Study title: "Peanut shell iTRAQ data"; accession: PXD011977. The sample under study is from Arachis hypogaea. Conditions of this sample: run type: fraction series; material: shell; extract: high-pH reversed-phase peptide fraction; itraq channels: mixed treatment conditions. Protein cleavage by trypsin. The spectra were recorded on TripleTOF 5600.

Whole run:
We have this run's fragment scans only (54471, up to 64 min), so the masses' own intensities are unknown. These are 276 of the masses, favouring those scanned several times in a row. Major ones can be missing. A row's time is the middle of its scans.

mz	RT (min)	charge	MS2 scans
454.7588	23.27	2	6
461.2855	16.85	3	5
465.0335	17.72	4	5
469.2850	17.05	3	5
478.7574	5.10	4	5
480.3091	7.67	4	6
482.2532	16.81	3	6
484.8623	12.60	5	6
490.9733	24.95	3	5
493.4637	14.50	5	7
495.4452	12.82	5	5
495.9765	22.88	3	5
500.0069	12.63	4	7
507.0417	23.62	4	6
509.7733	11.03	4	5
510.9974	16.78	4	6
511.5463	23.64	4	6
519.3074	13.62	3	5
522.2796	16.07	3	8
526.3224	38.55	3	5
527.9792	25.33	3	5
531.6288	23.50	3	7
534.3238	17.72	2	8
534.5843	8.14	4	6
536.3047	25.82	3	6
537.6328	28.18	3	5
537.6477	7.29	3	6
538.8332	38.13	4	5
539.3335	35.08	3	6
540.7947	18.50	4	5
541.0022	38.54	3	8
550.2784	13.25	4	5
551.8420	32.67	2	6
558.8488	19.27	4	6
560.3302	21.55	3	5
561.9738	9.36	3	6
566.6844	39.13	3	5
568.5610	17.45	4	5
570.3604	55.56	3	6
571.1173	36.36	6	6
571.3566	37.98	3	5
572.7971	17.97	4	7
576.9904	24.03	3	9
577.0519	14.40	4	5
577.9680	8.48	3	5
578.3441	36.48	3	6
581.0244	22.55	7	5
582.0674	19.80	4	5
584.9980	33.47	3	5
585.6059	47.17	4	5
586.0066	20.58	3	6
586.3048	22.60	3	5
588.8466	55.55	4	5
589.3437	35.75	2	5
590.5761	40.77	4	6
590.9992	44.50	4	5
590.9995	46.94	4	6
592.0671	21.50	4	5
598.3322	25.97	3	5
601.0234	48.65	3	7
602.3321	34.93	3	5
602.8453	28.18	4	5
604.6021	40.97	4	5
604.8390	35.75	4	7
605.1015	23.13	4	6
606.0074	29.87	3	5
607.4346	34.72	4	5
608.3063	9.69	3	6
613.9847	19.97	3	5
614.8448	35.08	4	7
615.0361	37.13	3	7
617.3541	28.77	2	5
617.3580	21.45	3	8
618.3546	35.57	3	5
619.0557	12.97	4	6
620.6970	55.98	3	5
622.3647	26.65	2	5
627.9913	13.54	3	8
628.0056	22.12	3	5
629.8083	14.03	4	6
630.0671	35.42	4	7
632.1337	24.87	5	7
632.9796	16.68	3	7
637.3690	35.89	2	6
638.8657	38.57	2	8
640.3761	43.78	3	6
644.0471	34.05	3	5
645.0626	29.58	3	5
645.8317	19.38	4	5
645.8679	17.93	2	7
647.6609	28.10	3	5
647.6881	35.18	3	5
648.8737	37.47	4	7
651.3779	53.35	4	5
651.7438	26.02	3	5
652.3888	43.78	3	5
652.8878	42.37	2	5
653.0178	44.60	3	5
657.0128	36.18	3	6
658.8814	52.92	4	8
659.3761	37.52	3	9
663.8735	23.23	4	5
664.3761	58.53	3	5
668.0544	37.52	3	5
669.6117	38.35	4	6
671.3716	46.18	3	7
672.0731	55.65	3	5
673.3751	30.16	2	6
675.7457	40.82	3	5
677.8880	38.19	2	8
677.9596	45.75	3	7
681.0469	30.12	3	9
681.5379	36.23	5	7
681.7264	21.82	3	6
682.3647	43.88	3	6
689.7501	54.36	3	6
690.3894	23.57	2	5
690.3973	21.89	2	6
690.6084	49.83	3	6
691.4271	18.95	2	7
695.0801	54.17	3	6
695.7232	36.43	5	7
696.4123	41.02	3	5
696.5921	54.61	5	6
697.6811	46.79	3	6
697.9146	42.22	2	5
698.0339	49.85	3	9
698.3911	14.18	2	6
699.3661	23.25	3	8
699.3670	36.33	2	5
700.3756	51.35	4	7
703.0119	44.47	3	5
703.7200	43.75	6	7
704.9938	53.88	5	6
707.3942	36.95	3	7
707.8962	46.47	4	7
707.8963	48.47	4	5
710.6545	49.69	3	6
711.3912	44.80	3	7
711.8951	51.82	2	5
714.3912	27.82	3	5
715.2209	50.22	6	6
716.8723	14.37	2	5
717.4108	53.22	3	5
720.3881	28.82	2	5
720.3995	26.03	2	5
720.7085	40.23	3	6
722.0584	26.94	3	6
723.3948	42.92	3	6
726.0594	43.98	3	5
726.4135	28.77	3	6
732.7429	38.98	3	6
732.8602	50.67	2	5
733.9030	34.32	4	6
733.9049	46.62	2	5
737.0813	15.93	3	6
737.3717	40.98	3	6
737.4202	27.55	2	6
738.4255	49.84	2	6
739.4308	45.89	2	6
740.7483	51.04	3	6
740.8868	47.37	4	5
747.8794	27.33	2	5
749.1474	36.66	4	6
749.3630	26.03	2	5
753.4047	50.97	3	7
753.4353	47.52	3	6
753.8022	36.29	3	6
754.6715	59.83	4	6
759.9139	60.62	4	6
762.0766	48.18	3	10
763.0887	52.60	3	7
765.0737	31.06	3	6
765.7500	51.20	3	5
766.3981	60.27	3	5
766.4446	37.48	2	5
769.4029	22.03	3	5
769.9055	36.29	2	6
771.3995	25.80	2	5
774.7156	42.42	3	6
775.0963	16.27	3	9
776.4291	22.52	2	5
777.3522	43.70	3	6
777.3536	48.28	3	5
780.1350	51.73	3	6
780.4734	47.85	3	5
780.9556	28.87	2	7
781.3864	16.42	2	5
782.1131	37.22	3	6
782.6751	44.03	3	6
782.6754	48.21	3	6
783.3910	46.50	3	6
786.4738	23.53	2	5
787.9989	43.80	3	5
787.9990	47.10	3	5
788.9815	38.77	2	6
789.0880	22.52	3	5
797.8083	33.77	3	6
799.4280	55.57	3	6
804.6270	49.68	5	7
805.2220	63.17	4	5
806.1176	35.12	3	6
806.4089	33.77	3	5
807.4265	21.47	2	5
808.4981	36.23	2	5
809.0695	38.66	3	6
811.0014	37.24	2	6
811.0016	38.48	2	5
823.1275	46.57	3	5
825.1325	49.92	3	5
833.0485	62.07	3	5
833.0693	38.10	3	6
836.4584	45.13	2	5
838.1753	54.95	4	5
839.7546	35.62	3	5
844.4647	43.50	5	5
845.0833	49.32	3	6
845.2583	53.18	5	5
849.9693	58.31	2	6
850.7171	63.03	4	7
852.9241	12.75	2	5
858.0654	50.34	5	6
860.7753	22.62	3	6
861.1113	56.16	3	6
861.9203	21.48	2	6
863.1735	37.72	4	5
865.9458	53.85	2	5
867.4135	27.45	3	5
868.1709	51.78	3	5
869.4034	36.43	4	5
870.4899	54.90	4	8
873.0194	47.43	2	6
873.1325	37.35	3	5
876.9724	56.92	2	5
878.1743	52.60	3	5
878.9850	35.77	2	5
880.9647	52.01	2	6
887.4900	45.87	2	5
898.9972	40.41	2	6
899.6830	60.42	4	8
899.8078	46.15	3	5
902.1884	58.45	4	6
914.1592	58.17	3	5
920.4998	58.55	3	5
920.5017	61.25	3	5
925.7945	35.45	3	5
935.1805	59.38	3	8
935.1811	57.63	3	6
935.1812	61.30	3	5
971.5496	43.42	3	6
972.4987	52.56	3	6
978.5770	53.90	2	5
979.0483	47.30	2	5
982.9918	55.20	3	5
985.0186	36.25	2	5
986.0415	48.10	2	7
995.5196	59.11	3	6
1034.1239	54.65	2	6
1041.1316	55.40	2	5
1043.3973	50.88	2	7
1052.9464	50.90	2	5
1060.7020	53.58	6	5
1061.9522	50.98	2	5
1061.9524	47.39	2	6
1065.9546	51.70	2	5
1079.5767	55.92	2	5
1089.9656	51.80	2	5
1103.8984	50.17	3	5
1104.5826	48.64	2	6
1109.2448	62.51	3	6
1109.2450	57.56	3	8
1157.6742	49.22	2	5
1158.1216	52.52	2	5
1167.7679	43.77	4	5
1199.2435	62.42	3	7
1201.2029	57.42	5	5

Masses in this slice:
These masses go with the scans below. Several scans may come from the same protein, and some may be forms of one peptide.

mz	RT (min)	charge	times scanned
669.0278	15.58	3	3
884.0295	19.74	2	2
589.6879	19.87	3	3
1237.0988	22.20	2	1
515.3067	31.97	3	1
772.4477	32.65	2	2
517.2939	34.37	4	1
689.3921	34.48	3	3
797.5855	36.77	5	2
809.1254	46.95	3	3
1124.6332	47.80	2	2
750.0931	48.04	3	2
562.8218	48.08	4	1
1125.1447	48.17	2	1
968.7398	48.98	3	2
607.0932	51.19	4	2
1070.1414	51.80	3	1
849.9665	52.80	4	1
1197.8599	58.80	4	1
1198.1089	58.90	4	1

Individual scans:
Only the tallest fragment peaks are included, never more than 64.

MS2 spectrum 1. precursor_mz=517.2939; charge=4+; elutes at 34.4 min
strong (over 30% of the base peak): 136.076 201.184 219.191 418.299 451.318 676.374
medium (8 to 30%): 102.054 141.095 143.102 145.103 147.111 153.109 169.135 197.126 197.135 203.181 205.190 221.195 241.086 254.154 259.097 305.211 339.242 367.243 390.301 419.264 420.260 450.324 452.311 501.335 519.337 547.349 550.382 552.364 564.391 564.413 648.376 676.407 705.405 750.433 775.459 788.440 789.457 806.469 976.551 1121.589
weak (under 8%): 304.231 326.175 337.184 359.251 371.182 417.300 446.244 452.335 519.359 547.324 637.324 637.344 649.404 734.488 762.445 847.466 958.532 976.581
Likeliest peptide: (itraq8)-IEELLQEDQNVK(itraq8) (very high, 99%)
Labelled peaks: 451.318 is y1 +K(itraq8), 550.382 is y2 +V, 418.299 is b1 +(itraq8)-I, 547.349 is b2 +E, 676.374 is b3 +E, 789.457 is b4 +L, 775.459 is y4-NH3, 390.301 is a1, 519.337 is a2, 648.376 is a3, 102.054 is imm(E), 305.211 is tag ion

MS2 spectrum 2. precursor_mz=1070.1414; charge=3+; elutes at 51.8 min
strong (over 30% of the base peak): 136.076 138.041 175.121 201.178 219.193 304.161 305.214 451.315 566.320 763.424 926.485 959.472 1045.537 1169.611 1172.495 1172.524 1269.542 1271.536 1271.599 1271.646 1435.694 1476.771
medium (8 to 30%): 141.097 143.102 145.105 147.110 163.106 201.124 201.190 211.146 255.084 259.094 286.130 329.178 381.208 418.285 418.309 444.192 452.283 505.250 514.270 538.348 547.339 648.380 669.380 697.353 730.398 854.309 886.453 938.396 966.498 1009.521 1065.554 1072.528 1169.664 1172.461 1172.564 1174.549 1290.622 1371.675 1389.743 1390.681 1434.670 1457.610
Likeliest peptide: (itraq8)-FGGMGMGDDPMGAMGAMGGMGGMDFSK(itraq8) (high, 90%)
Labelled peaks: 451.315 is y1 +K(itraq8), 538.348 is y2 +S, 1045.537 is y7, 1290.622 is y10 +GGM, 452.283 is b1 +(itraq8)-F, 566.320 is b3 +GG, 697.353 is b4 +M, 1172.495 is b9, 1269.542 is b10 +P, 1457.610 is b12 +MG, 514.270 is y7-H2O 2+

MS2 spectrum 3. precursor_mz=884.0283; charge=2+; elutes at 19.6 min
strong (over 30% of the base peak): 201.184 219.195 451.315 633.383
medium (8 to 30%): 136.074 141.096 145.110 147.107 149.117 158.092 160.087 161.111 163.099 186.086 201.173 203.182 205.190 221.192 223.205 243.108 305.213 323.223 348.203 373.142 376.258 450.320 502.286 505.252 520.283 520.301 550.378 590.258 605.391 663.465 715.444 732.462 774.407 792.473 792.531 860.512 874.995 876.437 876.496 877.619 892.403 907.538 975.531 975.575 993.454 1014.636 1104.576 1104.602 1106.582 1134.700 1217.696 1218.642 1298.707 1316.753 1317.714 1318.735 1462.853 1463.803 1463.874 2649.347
Likeliest peptide: (itraq8)-SQIVQDELVK(itraq8) (very high, 99%)
Labelled peaks: 451.315 is y1 +K(itraq8), 550.378 is y2 +V, 663.465 is y3 +L, 907.538 is y5 +DE, 520.301 is b2 +(itraq8)-SQ, 633.383 is b3 +I, 732.462 is b4 +V, 860.512 is b5 +Q, 975.531 is b6 +D, 1104.576 is b7 +E, 1316.753 is b9 +LV, 502.286 is b2-H2O, 1298.707 is b9-H2O, 605.391 is a3, 305.213 is tag ion

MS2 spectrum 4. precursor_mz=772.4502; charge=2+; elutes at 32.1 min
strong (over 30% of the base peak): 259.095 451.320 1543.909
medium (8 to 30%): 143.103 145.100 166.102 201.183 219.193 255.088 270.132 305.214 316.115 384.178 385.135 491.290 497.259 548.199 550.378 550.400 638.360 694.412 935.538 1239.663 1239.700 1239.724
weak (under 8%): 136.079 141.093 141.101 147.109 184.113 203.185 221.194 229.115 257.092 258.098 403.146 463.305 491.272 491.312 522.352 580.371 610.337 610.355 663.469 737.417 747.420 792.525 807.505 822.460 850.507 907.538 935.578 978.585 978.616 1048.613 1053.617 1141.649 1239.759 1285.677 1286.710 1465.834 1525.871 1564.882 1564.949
Likeliest peptide: (itraq8)-WFVLNEK(itraq8) (high, 90%)
Labelled peaks: 451.320 is y1 +K(itraq8), 580.371 is y2 +E, 694.412 is y3 +N, 1053.617 is y6 +FVL, 491.290 is b1 +(itraq8)-W, 638.360 is b2 +F, 737.417 is b3 +V, 850.507 is b4 +L, 463.305 is a1, 610.355 is a2, 1543.909 is parent, 305.214 is tag ion

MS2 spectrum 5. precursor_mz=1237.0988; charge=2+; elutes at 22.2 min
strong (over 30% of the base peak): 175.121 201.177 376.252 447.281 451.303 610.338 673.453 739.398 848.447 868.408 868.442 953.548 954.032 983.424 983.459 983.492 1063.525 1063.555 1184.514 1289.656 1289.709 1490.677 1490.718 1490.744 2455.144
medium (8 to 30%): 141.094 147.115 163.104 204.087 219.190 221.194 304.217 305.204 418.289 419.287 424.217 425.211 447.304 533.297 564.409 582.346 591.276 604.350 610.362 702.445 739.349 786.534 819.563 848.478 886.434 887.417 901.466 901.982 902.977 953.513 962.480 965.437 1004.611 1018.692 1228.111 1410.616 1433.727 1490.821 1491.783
Likeliest peptide: (itraq8)-AAYEEN(deam)GGSPETNPFASSAIR (very high, 99%)
Labelled peaks: 175.121 is y1 +R, 533.297 is y5, 604.350 is y6 +A, 848.447 is y8 +PF, 1063.555 is y10 +TN, 1289.656 is y12 +PE, 1433.727 is y14 +GS, 1490.718 is y15 +G, 376.252 is b1 +(itraq8)-A, 447.281 is b2 +A, 739.398 is b4 +YE, 868.442 is b5 +E, 983.459 is b6 +N(deam), 1184.514 is b9 +GGS, 1410.616 is b11 +PE, 965.437 is b6-H2O, 419.287 is a2, 582.346 is a3, 1228.111 is parent-H2O 2+

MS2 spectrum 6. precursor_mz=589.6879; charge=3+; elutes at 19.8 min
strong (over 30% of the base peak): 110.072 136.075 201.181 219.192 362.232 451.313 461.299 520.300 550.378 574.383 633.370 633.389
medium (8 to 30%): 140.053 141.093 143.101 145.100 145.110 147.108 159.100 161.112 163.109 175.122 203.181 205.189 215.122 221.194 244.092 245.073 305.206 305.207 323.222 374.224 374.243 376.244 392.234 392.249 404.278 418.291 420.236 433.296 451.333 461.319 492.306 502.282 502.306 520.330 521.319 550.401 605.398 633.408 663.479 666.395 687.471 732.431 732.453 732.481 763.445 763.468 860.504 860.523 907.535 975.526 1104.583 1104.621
The same neutral mass as scan 3, in a different charge state and at about the same time. Recurring here: that scan's b4, b5, b6, b7, y1, y2, y3 and y5.
Likeliest peptide: (itraq8)-SQIVQDELVK(itraq8) (very high, 99%)
Labelled peaks: 451.313 is y1 +K(itraq8), 550.378 is y2 +V, 663.479 is y3 +L, 907.535 is y5 +DE, 392.249 is b1 +(itraq8)-S, 520.300 is b2 +Q, 633.389 is b3 +I, 732.453 is b4 +V, 860.523 is b5 +Q, 975.526 is b6 +D, 1104.583 is b7 +E, 492.306 is a2, 605.398 is a3

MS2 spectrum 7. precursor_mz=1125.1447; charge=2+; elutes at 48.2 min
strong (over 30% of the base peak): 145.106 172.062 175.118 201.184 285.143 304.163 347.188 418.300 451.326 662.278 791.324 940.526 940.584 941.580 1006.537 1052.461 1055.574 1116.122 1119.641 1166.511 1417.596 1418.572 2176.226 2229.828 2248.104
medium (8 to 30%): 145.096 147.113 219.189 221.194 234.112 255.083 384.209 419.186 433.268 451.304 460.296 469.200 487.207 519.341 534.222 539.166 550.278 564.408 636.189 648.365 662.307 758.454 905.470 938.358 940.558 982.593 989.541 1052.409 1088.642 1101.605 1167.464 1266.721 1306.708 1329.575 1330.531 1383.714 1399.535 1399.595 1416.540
Likeliest peptide: (itraq8)-ITEEGATLFSPFSLK(itraq8) via the M+1 peak (very high, 99%)
Labelled peaks: 451.326 is y1 +K(itraq8), 564.408 is y2 +L, 982.593 is y6, 418.300 is b1 +(itraq8)-I, 519.341 is b2 +T, 1006.537 is b7, 1119.641 is b8 +L, 1266.721 is b9 +F, 1101.605 is b8-H2O, 1116.122 is parent-NH3 2+

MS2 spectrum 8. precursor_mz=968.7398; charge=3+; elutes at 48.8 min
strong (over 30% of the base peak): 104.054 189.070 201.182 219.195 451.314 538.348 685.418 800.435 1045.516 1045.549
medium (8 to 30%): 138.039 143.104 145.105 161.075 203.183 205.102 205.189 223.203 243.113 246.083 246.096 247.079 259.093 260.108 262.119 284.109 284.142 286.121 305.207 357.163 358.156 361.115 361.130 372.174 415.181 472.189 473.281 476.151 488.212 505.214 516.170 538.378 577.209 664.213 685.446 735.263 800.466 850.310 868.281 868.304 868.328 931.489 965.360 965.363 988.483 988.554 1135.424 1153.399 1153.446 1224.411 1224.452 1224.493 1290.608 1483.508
Relative to scan 2, the neutral mass is about 304.20 Da lighter. Shared peaks include scan 2's y1, y2, y7 and y10. Moved by the same mass: scan 2's b3 to 262.119, b9 to 868.304, b10 to 965.360, b12 to 1153.399.
Likeliest peptide: FGGMGMGDDPMGAMGAMGGMGGMDFSK(itraq8) (high, 90%)
Labelled peaks: 451.314 is y1 +K(itraq8), 538.348 is y2 +S, 685.418 is y3 +F, 800.435 is y4 +D, 931.489 is y5 +M, 1045.516 is y7 +GG, 1290.608 is y10 +GGM, 262.119 is b3 +FGG, 868.304 is b9, 965.360 is b10 +P, 1153.399 is b12 +MG, 1224.452 is b13 +A, 735.263 is b8-H2O, 260.108 is int(MGA), 286.121 is int(PMG), 361.115 is int(GMGD), 104.054 is imm(M)

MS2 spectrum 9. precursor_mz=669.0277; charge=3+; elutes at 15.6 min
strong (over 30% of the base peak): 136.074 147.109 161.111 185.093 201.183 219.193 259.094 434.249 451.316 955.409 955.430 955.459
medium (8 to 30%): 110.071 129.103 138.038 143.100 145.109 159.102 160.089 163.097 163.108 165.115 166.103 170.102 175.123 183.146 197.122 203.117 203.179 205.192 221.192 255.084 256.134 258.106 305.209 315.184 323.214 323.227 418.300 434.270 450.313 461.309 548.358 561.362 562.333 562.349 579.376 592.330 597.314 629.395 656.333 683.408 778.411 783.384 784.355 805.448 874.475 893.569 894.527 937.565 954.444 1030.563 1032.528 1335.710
Likeliest peptide: (itraq8)-EYADGDIGTSLQK(itraq8) (very high, 99%)
Labelled peaks: 451.316 is y1 +K(itraq8), 579.376 is y2 +Q, 937.565 is y6, 434.249 is b1 +(itraq8)-E, 597.314 is b2 +Y, 783.384 is b4 +AD, 955.430 is b6 +GD, 561.362 is y2-H2O, 562.349 is y2-NH3, 136.074 is imm(Y)

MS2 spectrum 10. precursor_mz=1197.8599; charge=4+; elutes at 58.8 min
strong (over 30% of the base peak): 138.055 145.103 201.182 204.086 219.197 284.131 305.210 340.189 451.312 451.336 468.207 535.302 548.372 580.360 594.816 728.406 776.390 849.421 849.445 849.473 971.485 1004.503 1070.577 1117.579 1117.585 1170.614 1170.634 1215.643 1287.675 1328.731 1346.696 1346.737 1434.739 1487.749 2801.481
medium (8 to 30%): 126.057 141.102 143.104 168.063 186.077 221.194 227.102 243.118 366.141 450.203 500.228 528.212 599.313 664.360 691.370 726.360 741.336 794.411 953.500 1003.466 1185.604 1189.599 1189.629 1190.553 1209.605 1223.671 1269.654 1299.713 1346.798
Likeliest peptide: (itraq8)-TEWQPLSSIPELWAEINQQGPAYSTAVSTNDVDEFEK(itraq8) (low, 60%)
Labelled peaks: 451.312 is y1 +K(itraq8), 580.360 is y2 +E, 971.485 is y5 +DEF, 1070.577 is y6 +V, 1185.604 is y7 +D, 535.302 is b2 +(itraq8)-TE, 849.445 is b4 +WQ, 1346.737 is b9, 953.500 is y5-H2O, 1215.643 is b8-H2O, 1328.731 is b9-H2O, 340.189 is int(IPE), 305.210 is tag ion

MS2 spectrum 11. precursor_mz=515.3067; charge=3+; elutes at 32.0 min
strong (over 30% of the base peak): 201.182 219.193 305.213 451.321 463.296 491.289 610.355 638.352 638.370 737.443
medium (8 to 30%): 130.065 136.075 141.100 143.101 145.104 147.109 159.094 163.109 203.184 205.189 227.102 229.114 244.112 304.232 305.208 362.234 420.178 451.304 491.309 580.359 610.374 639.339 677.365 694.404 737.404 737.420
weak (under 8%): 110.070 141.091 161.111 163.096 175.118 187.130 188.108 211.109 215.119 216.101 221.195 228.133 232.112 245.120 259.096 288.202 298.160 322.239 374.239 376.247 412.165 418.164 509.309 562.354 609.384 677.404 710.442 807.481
The same neutral mass as scan 4, at another charge and at about the same time. Shared peaks include scan 4's b1, b2, b3, y1, y2 and y3.
Likeliest peptide: (itraq8)-WFVLNEK(itraq8) (very high, 99%)
Labelled peaks: 451.321 is y1 +K(itraq8), 580.359 is y2 +E, 694.404 is y3 +N, 807.481 is y4 +L, 491.289 is b1 +(itraq8)-W, 638.352 is b2 +F, 737.420 is b3 +V, 562.354 is y2-H2O, 677.365 is y3-NH3, 463.296 is a1, 610.374 is a2, 509.309 is parent-H2O 3+, 159.094 is imm(W), 305.213 is tag ion

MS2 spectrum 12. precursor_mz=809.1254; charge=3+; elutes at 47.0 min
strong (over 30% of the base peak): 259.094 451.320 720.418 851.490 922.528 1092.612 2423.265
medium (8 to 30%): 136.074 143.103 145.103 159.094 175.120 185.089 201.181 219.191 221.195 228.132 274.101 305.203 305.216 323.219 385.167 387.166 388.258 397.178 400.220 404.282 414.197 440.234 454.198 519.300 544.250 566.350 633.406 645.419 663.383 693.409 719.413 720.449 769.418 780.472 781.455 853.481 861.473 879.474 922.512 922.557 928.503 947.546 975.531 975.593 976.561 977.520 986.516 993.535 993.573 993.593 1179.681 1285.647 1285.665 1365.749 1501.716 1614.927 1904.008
Likeliest peptide: (itraq8)-GVTAFAAAVSGEINLPGDK(itraq8) (very high, 98%)
Labelled peaks: 451.320 is y1 +K(itraq8), 566.350 is y2 +D, 720.418 is y4 +PG, 947.546 is y6 +NL, 780.472 is b5, 851.490 is b6 +A, 922.528 is b7 +A, 993.573 is b8 +A, 1179.681 is b10 +VS, 1365.749 is b12 +GE, 414.197 is int(GEIN), 305.216 is tag ion

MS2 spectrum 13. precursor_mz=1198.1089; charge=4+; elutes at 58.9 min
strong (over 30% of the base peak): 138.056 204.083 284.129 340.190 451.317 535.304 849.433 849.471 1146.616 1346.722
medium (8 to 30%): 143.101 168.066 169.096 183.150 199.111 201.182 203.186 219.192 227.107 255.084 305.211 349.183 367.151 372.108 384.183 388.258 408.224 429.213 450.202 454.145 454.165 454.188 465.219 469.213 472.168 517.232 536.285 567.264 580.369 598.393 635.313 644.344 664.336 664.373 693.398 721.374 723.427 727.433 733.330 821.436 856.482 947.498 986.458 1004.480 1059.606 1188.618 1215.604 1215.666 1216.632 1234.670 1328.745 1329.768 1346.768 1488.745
Likeliest peptide: (itraq8)-TEWQPLSSIPELWAEINQQGPAYSTAVSTNDVDEFEK(itraq8) via the M+1 peak (moderate, 70%); alternatively (itraq8)-TEWQPLSSIPELWAEIN(deam)QQGPAYSTAVSTNDVDEFEK(itraq8) (very low, 10%); alternatively (itraq8)-TEWQPLSSIPELWAEINQQGPAYSTAVSTN(deam)DVDEFEK(itraq8) (very low, 5%)
Deamidation and a 13C precursor both add about 1 Da.
Labelled peaks (first sequence): 451.317 is y1 +K(itraq8), 580.369 is y2 +E, 727.433 is y3 +F, 856.482 is y4 +E, 535.304 is b2 +(itraq8)-TE, 721.374 is b3 +W, 849.433 is b4 +Q, 1146.616 is b7 +PLS, 1346.722 is b9 +SI, 1216.632 is b8-NH3, 693.398 is a3, 340.190 is int(IPE), 429.213 is int(ELW)

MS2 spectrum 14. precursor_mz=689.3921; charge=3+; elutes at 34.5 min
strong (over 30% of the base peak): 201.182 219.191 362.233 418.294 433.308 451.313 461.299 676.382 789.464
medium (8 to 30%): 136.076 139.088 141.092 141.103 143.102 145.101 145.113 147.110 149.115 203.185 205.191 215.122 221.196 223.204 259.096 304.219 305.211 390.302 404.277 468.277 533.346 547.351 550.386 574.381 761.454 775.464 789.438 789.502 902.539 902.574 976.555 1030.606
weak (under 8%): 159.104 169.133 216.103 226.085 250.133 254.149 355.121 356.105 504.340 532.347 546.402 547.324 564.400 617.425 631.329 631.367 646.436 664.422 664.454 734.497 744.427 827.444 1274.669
Same neutral mass as scan 1, at another charge and at about the same time. The peaks in common include that scan's b1, b3, b4, y1 and y2.
Likeliest peptide: (itraq8)-IEELLQEDQNVK(itraq8) (very high, 99%)
Labelled peaks: 451.313 is y1 +K(itraq8), 550.386 is y2 +V, 664.422 is y3 +N, 418.294 is b1 +(itraq8)-I, 676.382 is b3 +EE, 789.464 is b4 +L, 902.539 is b5 +L, 1030.606 is b6 +Q, 1274.669 is b8 +ED, 433.308 is y1-H2O, 533.346 is y2-NH3, 775.464 is y4-NH3, 390.302 is a1, 305.211 is tag ion

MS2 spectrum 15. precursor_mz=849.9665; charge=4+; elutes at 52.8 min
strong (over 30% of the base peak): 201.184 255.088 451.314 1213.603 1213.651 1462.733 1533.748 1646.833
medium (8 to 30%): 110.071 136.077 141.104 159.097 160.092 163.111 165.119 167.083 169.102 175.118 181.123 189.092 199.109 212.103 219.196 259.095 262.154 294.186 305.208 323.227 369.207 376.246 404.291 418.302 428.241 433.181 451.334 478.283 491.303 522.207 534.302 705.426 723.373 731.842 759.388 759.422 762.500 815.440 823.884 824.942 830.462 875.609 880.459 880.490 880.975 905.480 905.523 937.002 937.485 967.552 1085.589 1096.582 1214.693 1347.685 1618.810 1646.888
Likeliest peptide: (itraq8)-AISEYVEHNDAILLVVIPASQAPEISASR (high, 90%)
Labelled peaks: 175.118 is y1 +R, 262.154 is y2 +S, 759.388 is y7, 1213.603 is y12, 376.246 is b1 +(itraq8)-A, 967.552 is b6, 1096.582 is b7 +E, 1347.685 is b9 +HN, 1533.748 is b11 +DA, 1646.833 is b12 +I, 880.459 is b13 2+ +L, 937.002 is b14 2+ +L, 110.071 is imm(H), 136.077 is imm(Y)

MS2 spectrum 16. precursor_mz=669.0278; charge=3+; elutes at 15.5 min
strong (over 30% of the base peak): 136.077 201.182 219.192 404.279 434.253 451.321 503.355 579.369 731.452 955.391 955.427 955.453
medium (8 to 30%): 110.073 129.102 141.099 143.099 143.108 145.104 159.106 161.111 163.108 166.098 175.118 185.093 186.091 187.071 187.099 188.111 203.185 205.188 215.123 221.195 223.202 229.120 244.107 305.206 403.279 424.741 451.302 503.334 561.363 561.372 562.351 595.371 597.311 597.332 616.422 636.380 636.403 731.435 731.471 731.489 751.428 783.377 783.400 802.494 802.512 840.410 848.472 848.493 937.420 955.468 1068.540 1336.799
The same precursor as scan 9 and at about the same time. Shared peaks include that scan's b1, b2, b4, b6, y1 and y2.
Likeliest peptide: (itraq8)-EYADGDIGTSLQK(itraq8) (very high, 99%)
Labelled peaks: 451.321 is y1 +K(itraq8), 579.369 is y2 +Q, 434.253 is b1 +(itraq8)-E, 597.311 is b2 +Y, 783.377 is b4 +AD, 840.410 is b5 +G, 955.427 is b6 +D, 561.363 is y2-H2O, 562.351 is y2-NH3, 937.420 is b6-H2O, 136.077 is imm(Y)

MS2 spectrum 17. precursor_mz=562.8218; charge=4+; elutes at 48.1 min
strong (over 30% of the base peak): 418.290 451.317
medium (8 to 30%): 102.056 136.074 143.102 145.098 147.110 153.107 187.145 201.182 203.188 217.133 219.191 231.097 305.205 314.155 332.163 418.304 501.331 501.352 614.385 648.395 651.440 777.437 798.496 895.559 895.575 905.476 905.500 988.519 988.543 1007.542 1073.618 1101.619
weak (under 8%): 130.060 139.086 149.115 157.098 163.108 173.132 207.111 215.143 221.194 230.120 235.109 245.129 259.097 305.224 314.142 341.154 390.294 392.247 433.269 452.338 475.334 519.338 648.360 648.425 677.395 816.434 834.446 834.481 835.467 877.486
Likeliest peptide: (itraq8)-ITEEGATLFSPFSLK(itraq8) (very high, 99%)
Labelled peaks: 451.317 is y1 +K(itraq8), 651.440 is y3 +SL, 798.496 is y4 +F, 895.559 is y5 +P, 418.290 is b1 +(itraq8)-I, 519.338 is b2 +T, 648.395 is b3 +E, 777.437 is b4 +E, 834.446 is b5 +G, 905.500 is b6 +A, 501.331 is b2-H2O, 816.434 is b5-H2O, 988.519 is b7-H2O, 1101.619 is b8-H2O, 332.163 is int(FSP), 102.056 is imm(E)

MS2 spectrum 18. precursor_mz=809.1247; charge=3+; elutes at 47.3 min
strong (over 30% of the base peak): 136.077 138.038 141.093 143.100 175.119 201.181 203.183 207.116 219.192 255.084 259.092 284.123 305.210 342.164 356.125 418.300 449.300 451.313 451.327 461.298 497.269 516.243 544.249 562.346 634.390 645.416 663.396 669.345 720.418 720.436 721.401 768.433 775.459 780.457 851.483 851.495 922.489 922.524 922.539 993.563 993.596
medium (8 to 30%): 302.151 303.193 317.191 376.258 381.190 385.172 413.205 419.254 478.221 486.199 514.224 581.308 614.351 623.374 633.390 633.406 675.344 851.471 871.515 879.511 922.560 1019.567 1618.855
Same precursor as scan 12 and at about the same time. The peaks in common include scan 12's b5, b6, b7, b8, y1 and y4.
Likeliest peptide: (itraq8)-GVTAFAAAVSGEINLPGDK(itraq8) (very high, 99%)
Labelled peaks: 451.313 is y1 +K(itraq8), 623.374 is y3 +GD, 720.418 is y4 +P, 461.298 is b2 +(itraq8)-GV, 562.346 is b3 +T, 633.390 is b4 +A, 780.457 is b5 +F, 851.495 is b6 +A, 922.524 is b7 +A, 993.563 is b8 +A, 305.210 is tag ion

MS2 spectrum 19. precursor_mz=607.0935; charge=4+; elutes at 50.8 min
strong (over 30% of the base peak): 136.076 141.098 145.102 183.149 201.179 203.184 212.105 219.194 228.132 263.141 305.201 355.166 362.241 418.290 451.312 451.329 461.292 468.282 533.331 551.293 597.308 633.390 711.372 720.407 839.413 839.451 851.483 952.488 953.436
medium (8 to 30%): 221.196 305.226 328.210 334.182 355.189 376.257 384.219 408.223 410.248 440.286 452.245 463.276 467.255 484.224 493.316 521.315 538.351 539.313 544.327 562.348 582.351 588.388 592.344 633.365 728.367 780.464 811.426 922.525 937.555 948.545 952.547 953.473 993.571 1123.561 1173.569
The same neutral mass as scan 18, at another charge, but 4 min later. Shared peaks include that scan's b3, b4, b5, b6, b7, b8, y1 and y4.
Likeliest peptide: (itraq8)-GVTAFAAAVSGEINLPGDK(itraq8) (high, 90%)
Labelled peaks: 451.312 is y1 +K(itraq8), 720.407 is y4 +PGD, 562.348 is b3 +(itraq8)-GVT, 633.390 is b4 +A, 780.464 is b5 +F, 851.483 is b6 +A, 922.525 is b7 +A, 993.571 is b8 +A

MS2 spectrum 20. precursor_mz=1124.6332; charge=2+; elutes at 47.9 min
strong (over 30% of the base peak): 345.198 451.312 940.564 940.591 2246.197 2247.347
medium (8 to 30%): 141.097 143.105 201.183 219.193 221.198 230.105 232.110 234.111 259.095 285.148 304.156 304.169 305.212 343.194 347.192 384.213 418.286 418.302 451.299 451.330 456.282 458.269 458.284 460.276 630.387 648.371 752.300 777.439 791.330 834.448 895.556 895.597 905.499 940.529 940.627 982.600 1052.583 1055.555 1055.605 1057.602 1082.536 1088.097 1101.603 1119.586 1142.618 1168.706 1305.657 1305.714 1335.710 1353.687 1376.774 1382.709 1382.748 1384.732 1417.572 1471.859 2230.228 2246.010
The same neutral mass as scan 17, at another charge and at about the same time. The peaks in common include scan 17's b4, b5, b6 and y5.
Likeliest peptide: (itraq8)-ITEEGATLFSPFSLK(itraq8) (high, 90%)
Labelled peaks: 451.330 is y1 +K(itraq8), 895.556 is y5, 982.600 is y6 +S, 1471.859 is y11, 418.302 is b1 +(itraq8)-I, 777.439 is b4 +TEE, 834.448 is b5 +G, 905.499 is b6 +A, 630.387 is b3-H2O, 1101.603 is b8-H2O, 1335.710 is b10-H2O

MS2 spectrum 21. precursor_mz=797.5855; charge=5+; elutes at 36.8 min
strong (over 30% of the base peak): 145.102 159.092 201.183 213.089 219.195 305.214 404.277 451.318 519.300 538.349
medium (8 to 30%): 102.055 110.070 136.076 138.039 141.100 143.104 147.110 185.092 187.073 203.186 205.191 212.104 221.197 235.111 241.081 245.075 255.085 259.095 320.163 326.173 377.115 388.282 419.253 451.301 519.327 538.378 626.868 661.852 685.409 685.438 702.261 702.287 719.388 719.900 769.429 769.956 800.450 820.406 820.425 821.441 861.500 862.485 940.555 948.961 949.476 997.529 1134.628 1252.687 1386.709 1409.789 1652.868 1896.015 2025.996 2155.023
Likeliest peptide: (itraq8)-VDWDK(itraq8)WVDEDEEEGAGEPDLGGM(ox)DFSK(itraq8) (very high, 99%)
Labelled peaks: 451.318 is y1 +K(itraq8), 538.349 is y2 +S, 685.409 is y3 +F, 800.450 is y4 +D, 1386.709 is y10, 404.277 is b1 +(itraq8)-V, 519.300 is b2 +D, 820.406 is b4 +WD, 1252.687 is b5 +K(itraq8), 626.868 is b5 2+, 719.900 is b6 2+ +W, 769.429 is b7 2+ +V, 1652.868 is b8 +D, 948.961 is b10 2+ +ED, 2025.996 is b11 +E, 2155.023 is b12 +E, 102.055 is imm(E), 159.092 is imm(W)

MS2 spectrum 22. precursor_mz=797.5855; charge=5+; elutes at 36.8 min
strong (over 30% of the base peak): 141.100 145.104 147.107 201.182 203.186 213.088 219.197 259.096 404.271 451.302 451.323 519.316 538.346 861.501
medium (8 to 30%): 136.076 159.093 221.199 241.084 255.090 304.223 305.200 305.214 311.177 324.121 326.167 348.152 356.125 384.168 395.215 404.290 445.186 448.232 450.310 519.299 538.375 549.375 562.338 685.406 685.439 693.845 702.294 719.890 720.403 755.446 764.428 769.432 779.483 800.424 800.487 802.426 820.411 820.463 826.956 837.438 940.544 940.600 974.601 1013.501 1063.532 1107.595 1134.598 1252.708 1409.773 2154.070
The same precursor as scan 21 and at about the same time. The peaks in common include scan 21's b4, b5, b6 2+, b7 2+, y1, y2 and y3.
Likeliest peptide: (itraq8)-VDWDK(itraq8)WVDEDEEEGAGEPDLGGM(ox)DFSK(itraq8) (high, 90%)
Labelled peaks: 451.323 is y1 +K(itraq8), 538.346 is y2 +S, 685.406 is y3 +F, 693.845 is y10 2+, 519.316 is b2 +(itraq8)-VD, 820.411 is b4 +WD, 1252.708 is b5 +K(itraq8), 719.890 is b6 2+ +W, 769.432 is b7 2+ +V, 826.956 is b8 2+ +D, 1013.501 is b11 2+ +EDE, 326.167 is int(PDL), 159.093 is imm(W), 305.214 is tag ion

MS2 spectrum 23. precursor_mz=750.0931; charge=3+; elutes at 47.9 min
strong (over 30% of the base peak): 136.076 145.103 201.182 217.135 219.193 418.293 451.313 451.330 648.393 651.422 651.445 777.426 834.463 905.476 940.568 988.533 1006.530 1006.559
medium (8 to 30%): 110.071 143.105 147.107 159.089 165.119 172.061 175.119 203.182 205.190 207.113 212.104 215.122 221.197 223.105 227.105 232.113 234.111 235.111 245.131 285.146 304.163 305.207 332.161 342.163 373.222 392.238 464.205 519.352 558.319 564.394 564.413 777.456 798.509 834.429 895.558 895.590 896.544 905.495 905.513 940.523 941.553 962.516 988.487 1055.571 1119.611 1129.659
Same neutral mass as scan 17, at another charge and at about the same time. The peaks in common include that scan's b3, b4, b5, b6, y1, y3, y4 and y5.
Likeliest peptide: (itraq8)-ITEEGATLFSPFSLK(itraq8) (very high, 99%)
Labelled peaks: 451.313 is y1 +K(itraq8), 564.394 is y2 +L, 651.445 is y3 +S, 798.509 is y4 +F, 895.558 is y5 +P, 1129.659 is y7 +FS, 418.293 is b1 +(itraq8)-I, 519.352 is b2 +T, 648.393 is b3 +E, 777.426 is b4 +E, 834.463 is b5 +G, 905.495 is b6 +A, 1006.530 is b7 +T, 1119.611 is b8 +L, 988.533 is b7-H2O, 332.161 is int(FSP)

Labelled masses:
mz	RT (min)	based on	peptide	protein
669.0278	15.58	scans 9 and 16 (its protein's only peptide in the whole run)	(itraq8)-EYADGDIGTSLQK(itraq8)	protein-serine/threonine phosphatase (A0A444X5Z3) (rests on one peptide)
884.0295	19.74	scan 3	(itraq8)-SQIVQDELVK(itraq8)	dynamin GTPase (A0A445AYL0)
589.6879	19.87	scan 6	(itraq8)-SQIVQDELVK(itraq8)	dynamin GTPase (A0A445AYL0)
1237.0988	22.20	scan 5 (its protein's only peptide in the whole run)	(itraq8)-AAYEEN(deam)GGSPETNPFASSAIR	ALOG domain-containing protein (A0A445DZQ8) (rests on one peptide)
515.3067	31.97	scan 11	(itraq8)-WFVLNEK(itraq8)	dynamin GTPase (A0A445AYL0)
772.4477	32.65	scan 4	(itraq8)-WFVLNEK(itraq8)	dynamin GTPase (A0A445AYL0)
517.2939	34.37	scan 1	(itraq8)-IEELLQEDQNVK(itraq8)	dynamin GTPase (A0A445AYL0)
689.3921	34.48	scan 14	(itraq8)-IEELLQEDQNVK(itraq8)	dynamin GTPase (A0A445AYL0)
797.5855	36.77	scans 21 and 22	(itraq8)-VDWDK(itraq8)WVDEDEEEGAGEPDLGGM(ox)DFSK(itraq8)	Co-chaperone protein p23 (A0A445CMF2)
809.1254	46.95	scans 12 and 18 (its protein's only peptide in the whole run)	(itraq8)-GVTAFAAAVSGEINLPGDK(itraq8)	Dolichyl-diphosphooligosaccharide--protein glycosyltransferase subunit 2 (A0A445EFV7) (rests on one peptide)
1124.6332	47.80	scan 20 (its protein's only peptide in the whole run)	(itraq8)-ITEEGATLFSPFSLK(itraq8)	Proteasome subunit beta (A0A445BJX1) (rests on one peptide)
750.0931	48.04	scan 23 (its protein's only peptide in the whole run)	(itraq8)-ITEEGATLFSPFSLK(itraq8)	Proteasome subunit beta (A0A445BJX1) (rests on one peptide)
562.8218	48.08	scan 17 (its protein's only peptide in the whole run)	(itraq8)-ITEEGATLFSPFSLK(itraq8)	Proteasome subunit beta (A0A445BJX1) (rests on one peptide)
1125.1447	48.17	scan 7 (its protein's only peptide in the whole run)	(itraq8)-ITEEGATLFSPFSLK(itraq8) via the M+1 peak	Proteasome subunit beta (A0A445BJX1) (rests on one peptide)
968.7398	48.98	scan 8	FGGMGMGDDPMGAMGAMGGMGGMDFSK(itraq8)	Co-chaperone protein p23 (A0A445CMF2)
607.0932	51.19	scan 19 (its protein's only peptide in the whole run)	(itraq8)-GVTAFAAAVSGEINLPGDK(itraq8)	Dolichyl-diphosphooligosaccharide--protein glycosyltransferase subunit 2 (A0A445EFV7) (rests on one peptide)
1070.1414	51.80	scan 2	(itraq8)-FGGMGMGDDPMGAMGAMGGMGGMDFSK(itraq8)	Co-chaperone protein p23 (A0A445CMF2)
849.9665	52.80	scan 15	(itraq8)-AISEYVEHNDAILLVVIPASQAPEISASR	dynamin GTPase (A0A445AYL0)
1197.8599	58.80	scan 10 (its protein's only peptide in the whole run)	(itraq8)-TEWQPLSSIPELWAEINQQGPAYSTAVSTNDVDEFEK(itraq8) (uncertain)	RRM domain-containing protein (A0A445BJ68), if the peptide is right (rests on one peptide)
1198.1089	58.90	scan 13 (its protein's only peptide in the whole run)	(itraq8)-TEWQPLSSIPELWAEINQQGPAYSTAVSTNDVDEFEK(itraq8) via the M+1 peak (uncertain)	RRM domain-containing protein (A0A445BJ68) (rests on one peptide)

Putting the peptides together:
- Scans 1, 3, 4, 6, 11, 14 and 15: 4 peptides of dynamin GTPase (Ahy_B01g056286, A0A445AYL0). These scans cover residues 156-184, 315-324, 591-597 and 786-797 of its 914 residues.
- Scans 2, 8, 21 and 22: 2 peptides of Co-chaperone protein p23 (Ahy_A06g027034, A0A445CMF2). These scans cover residues 103-156 of its 207 residues.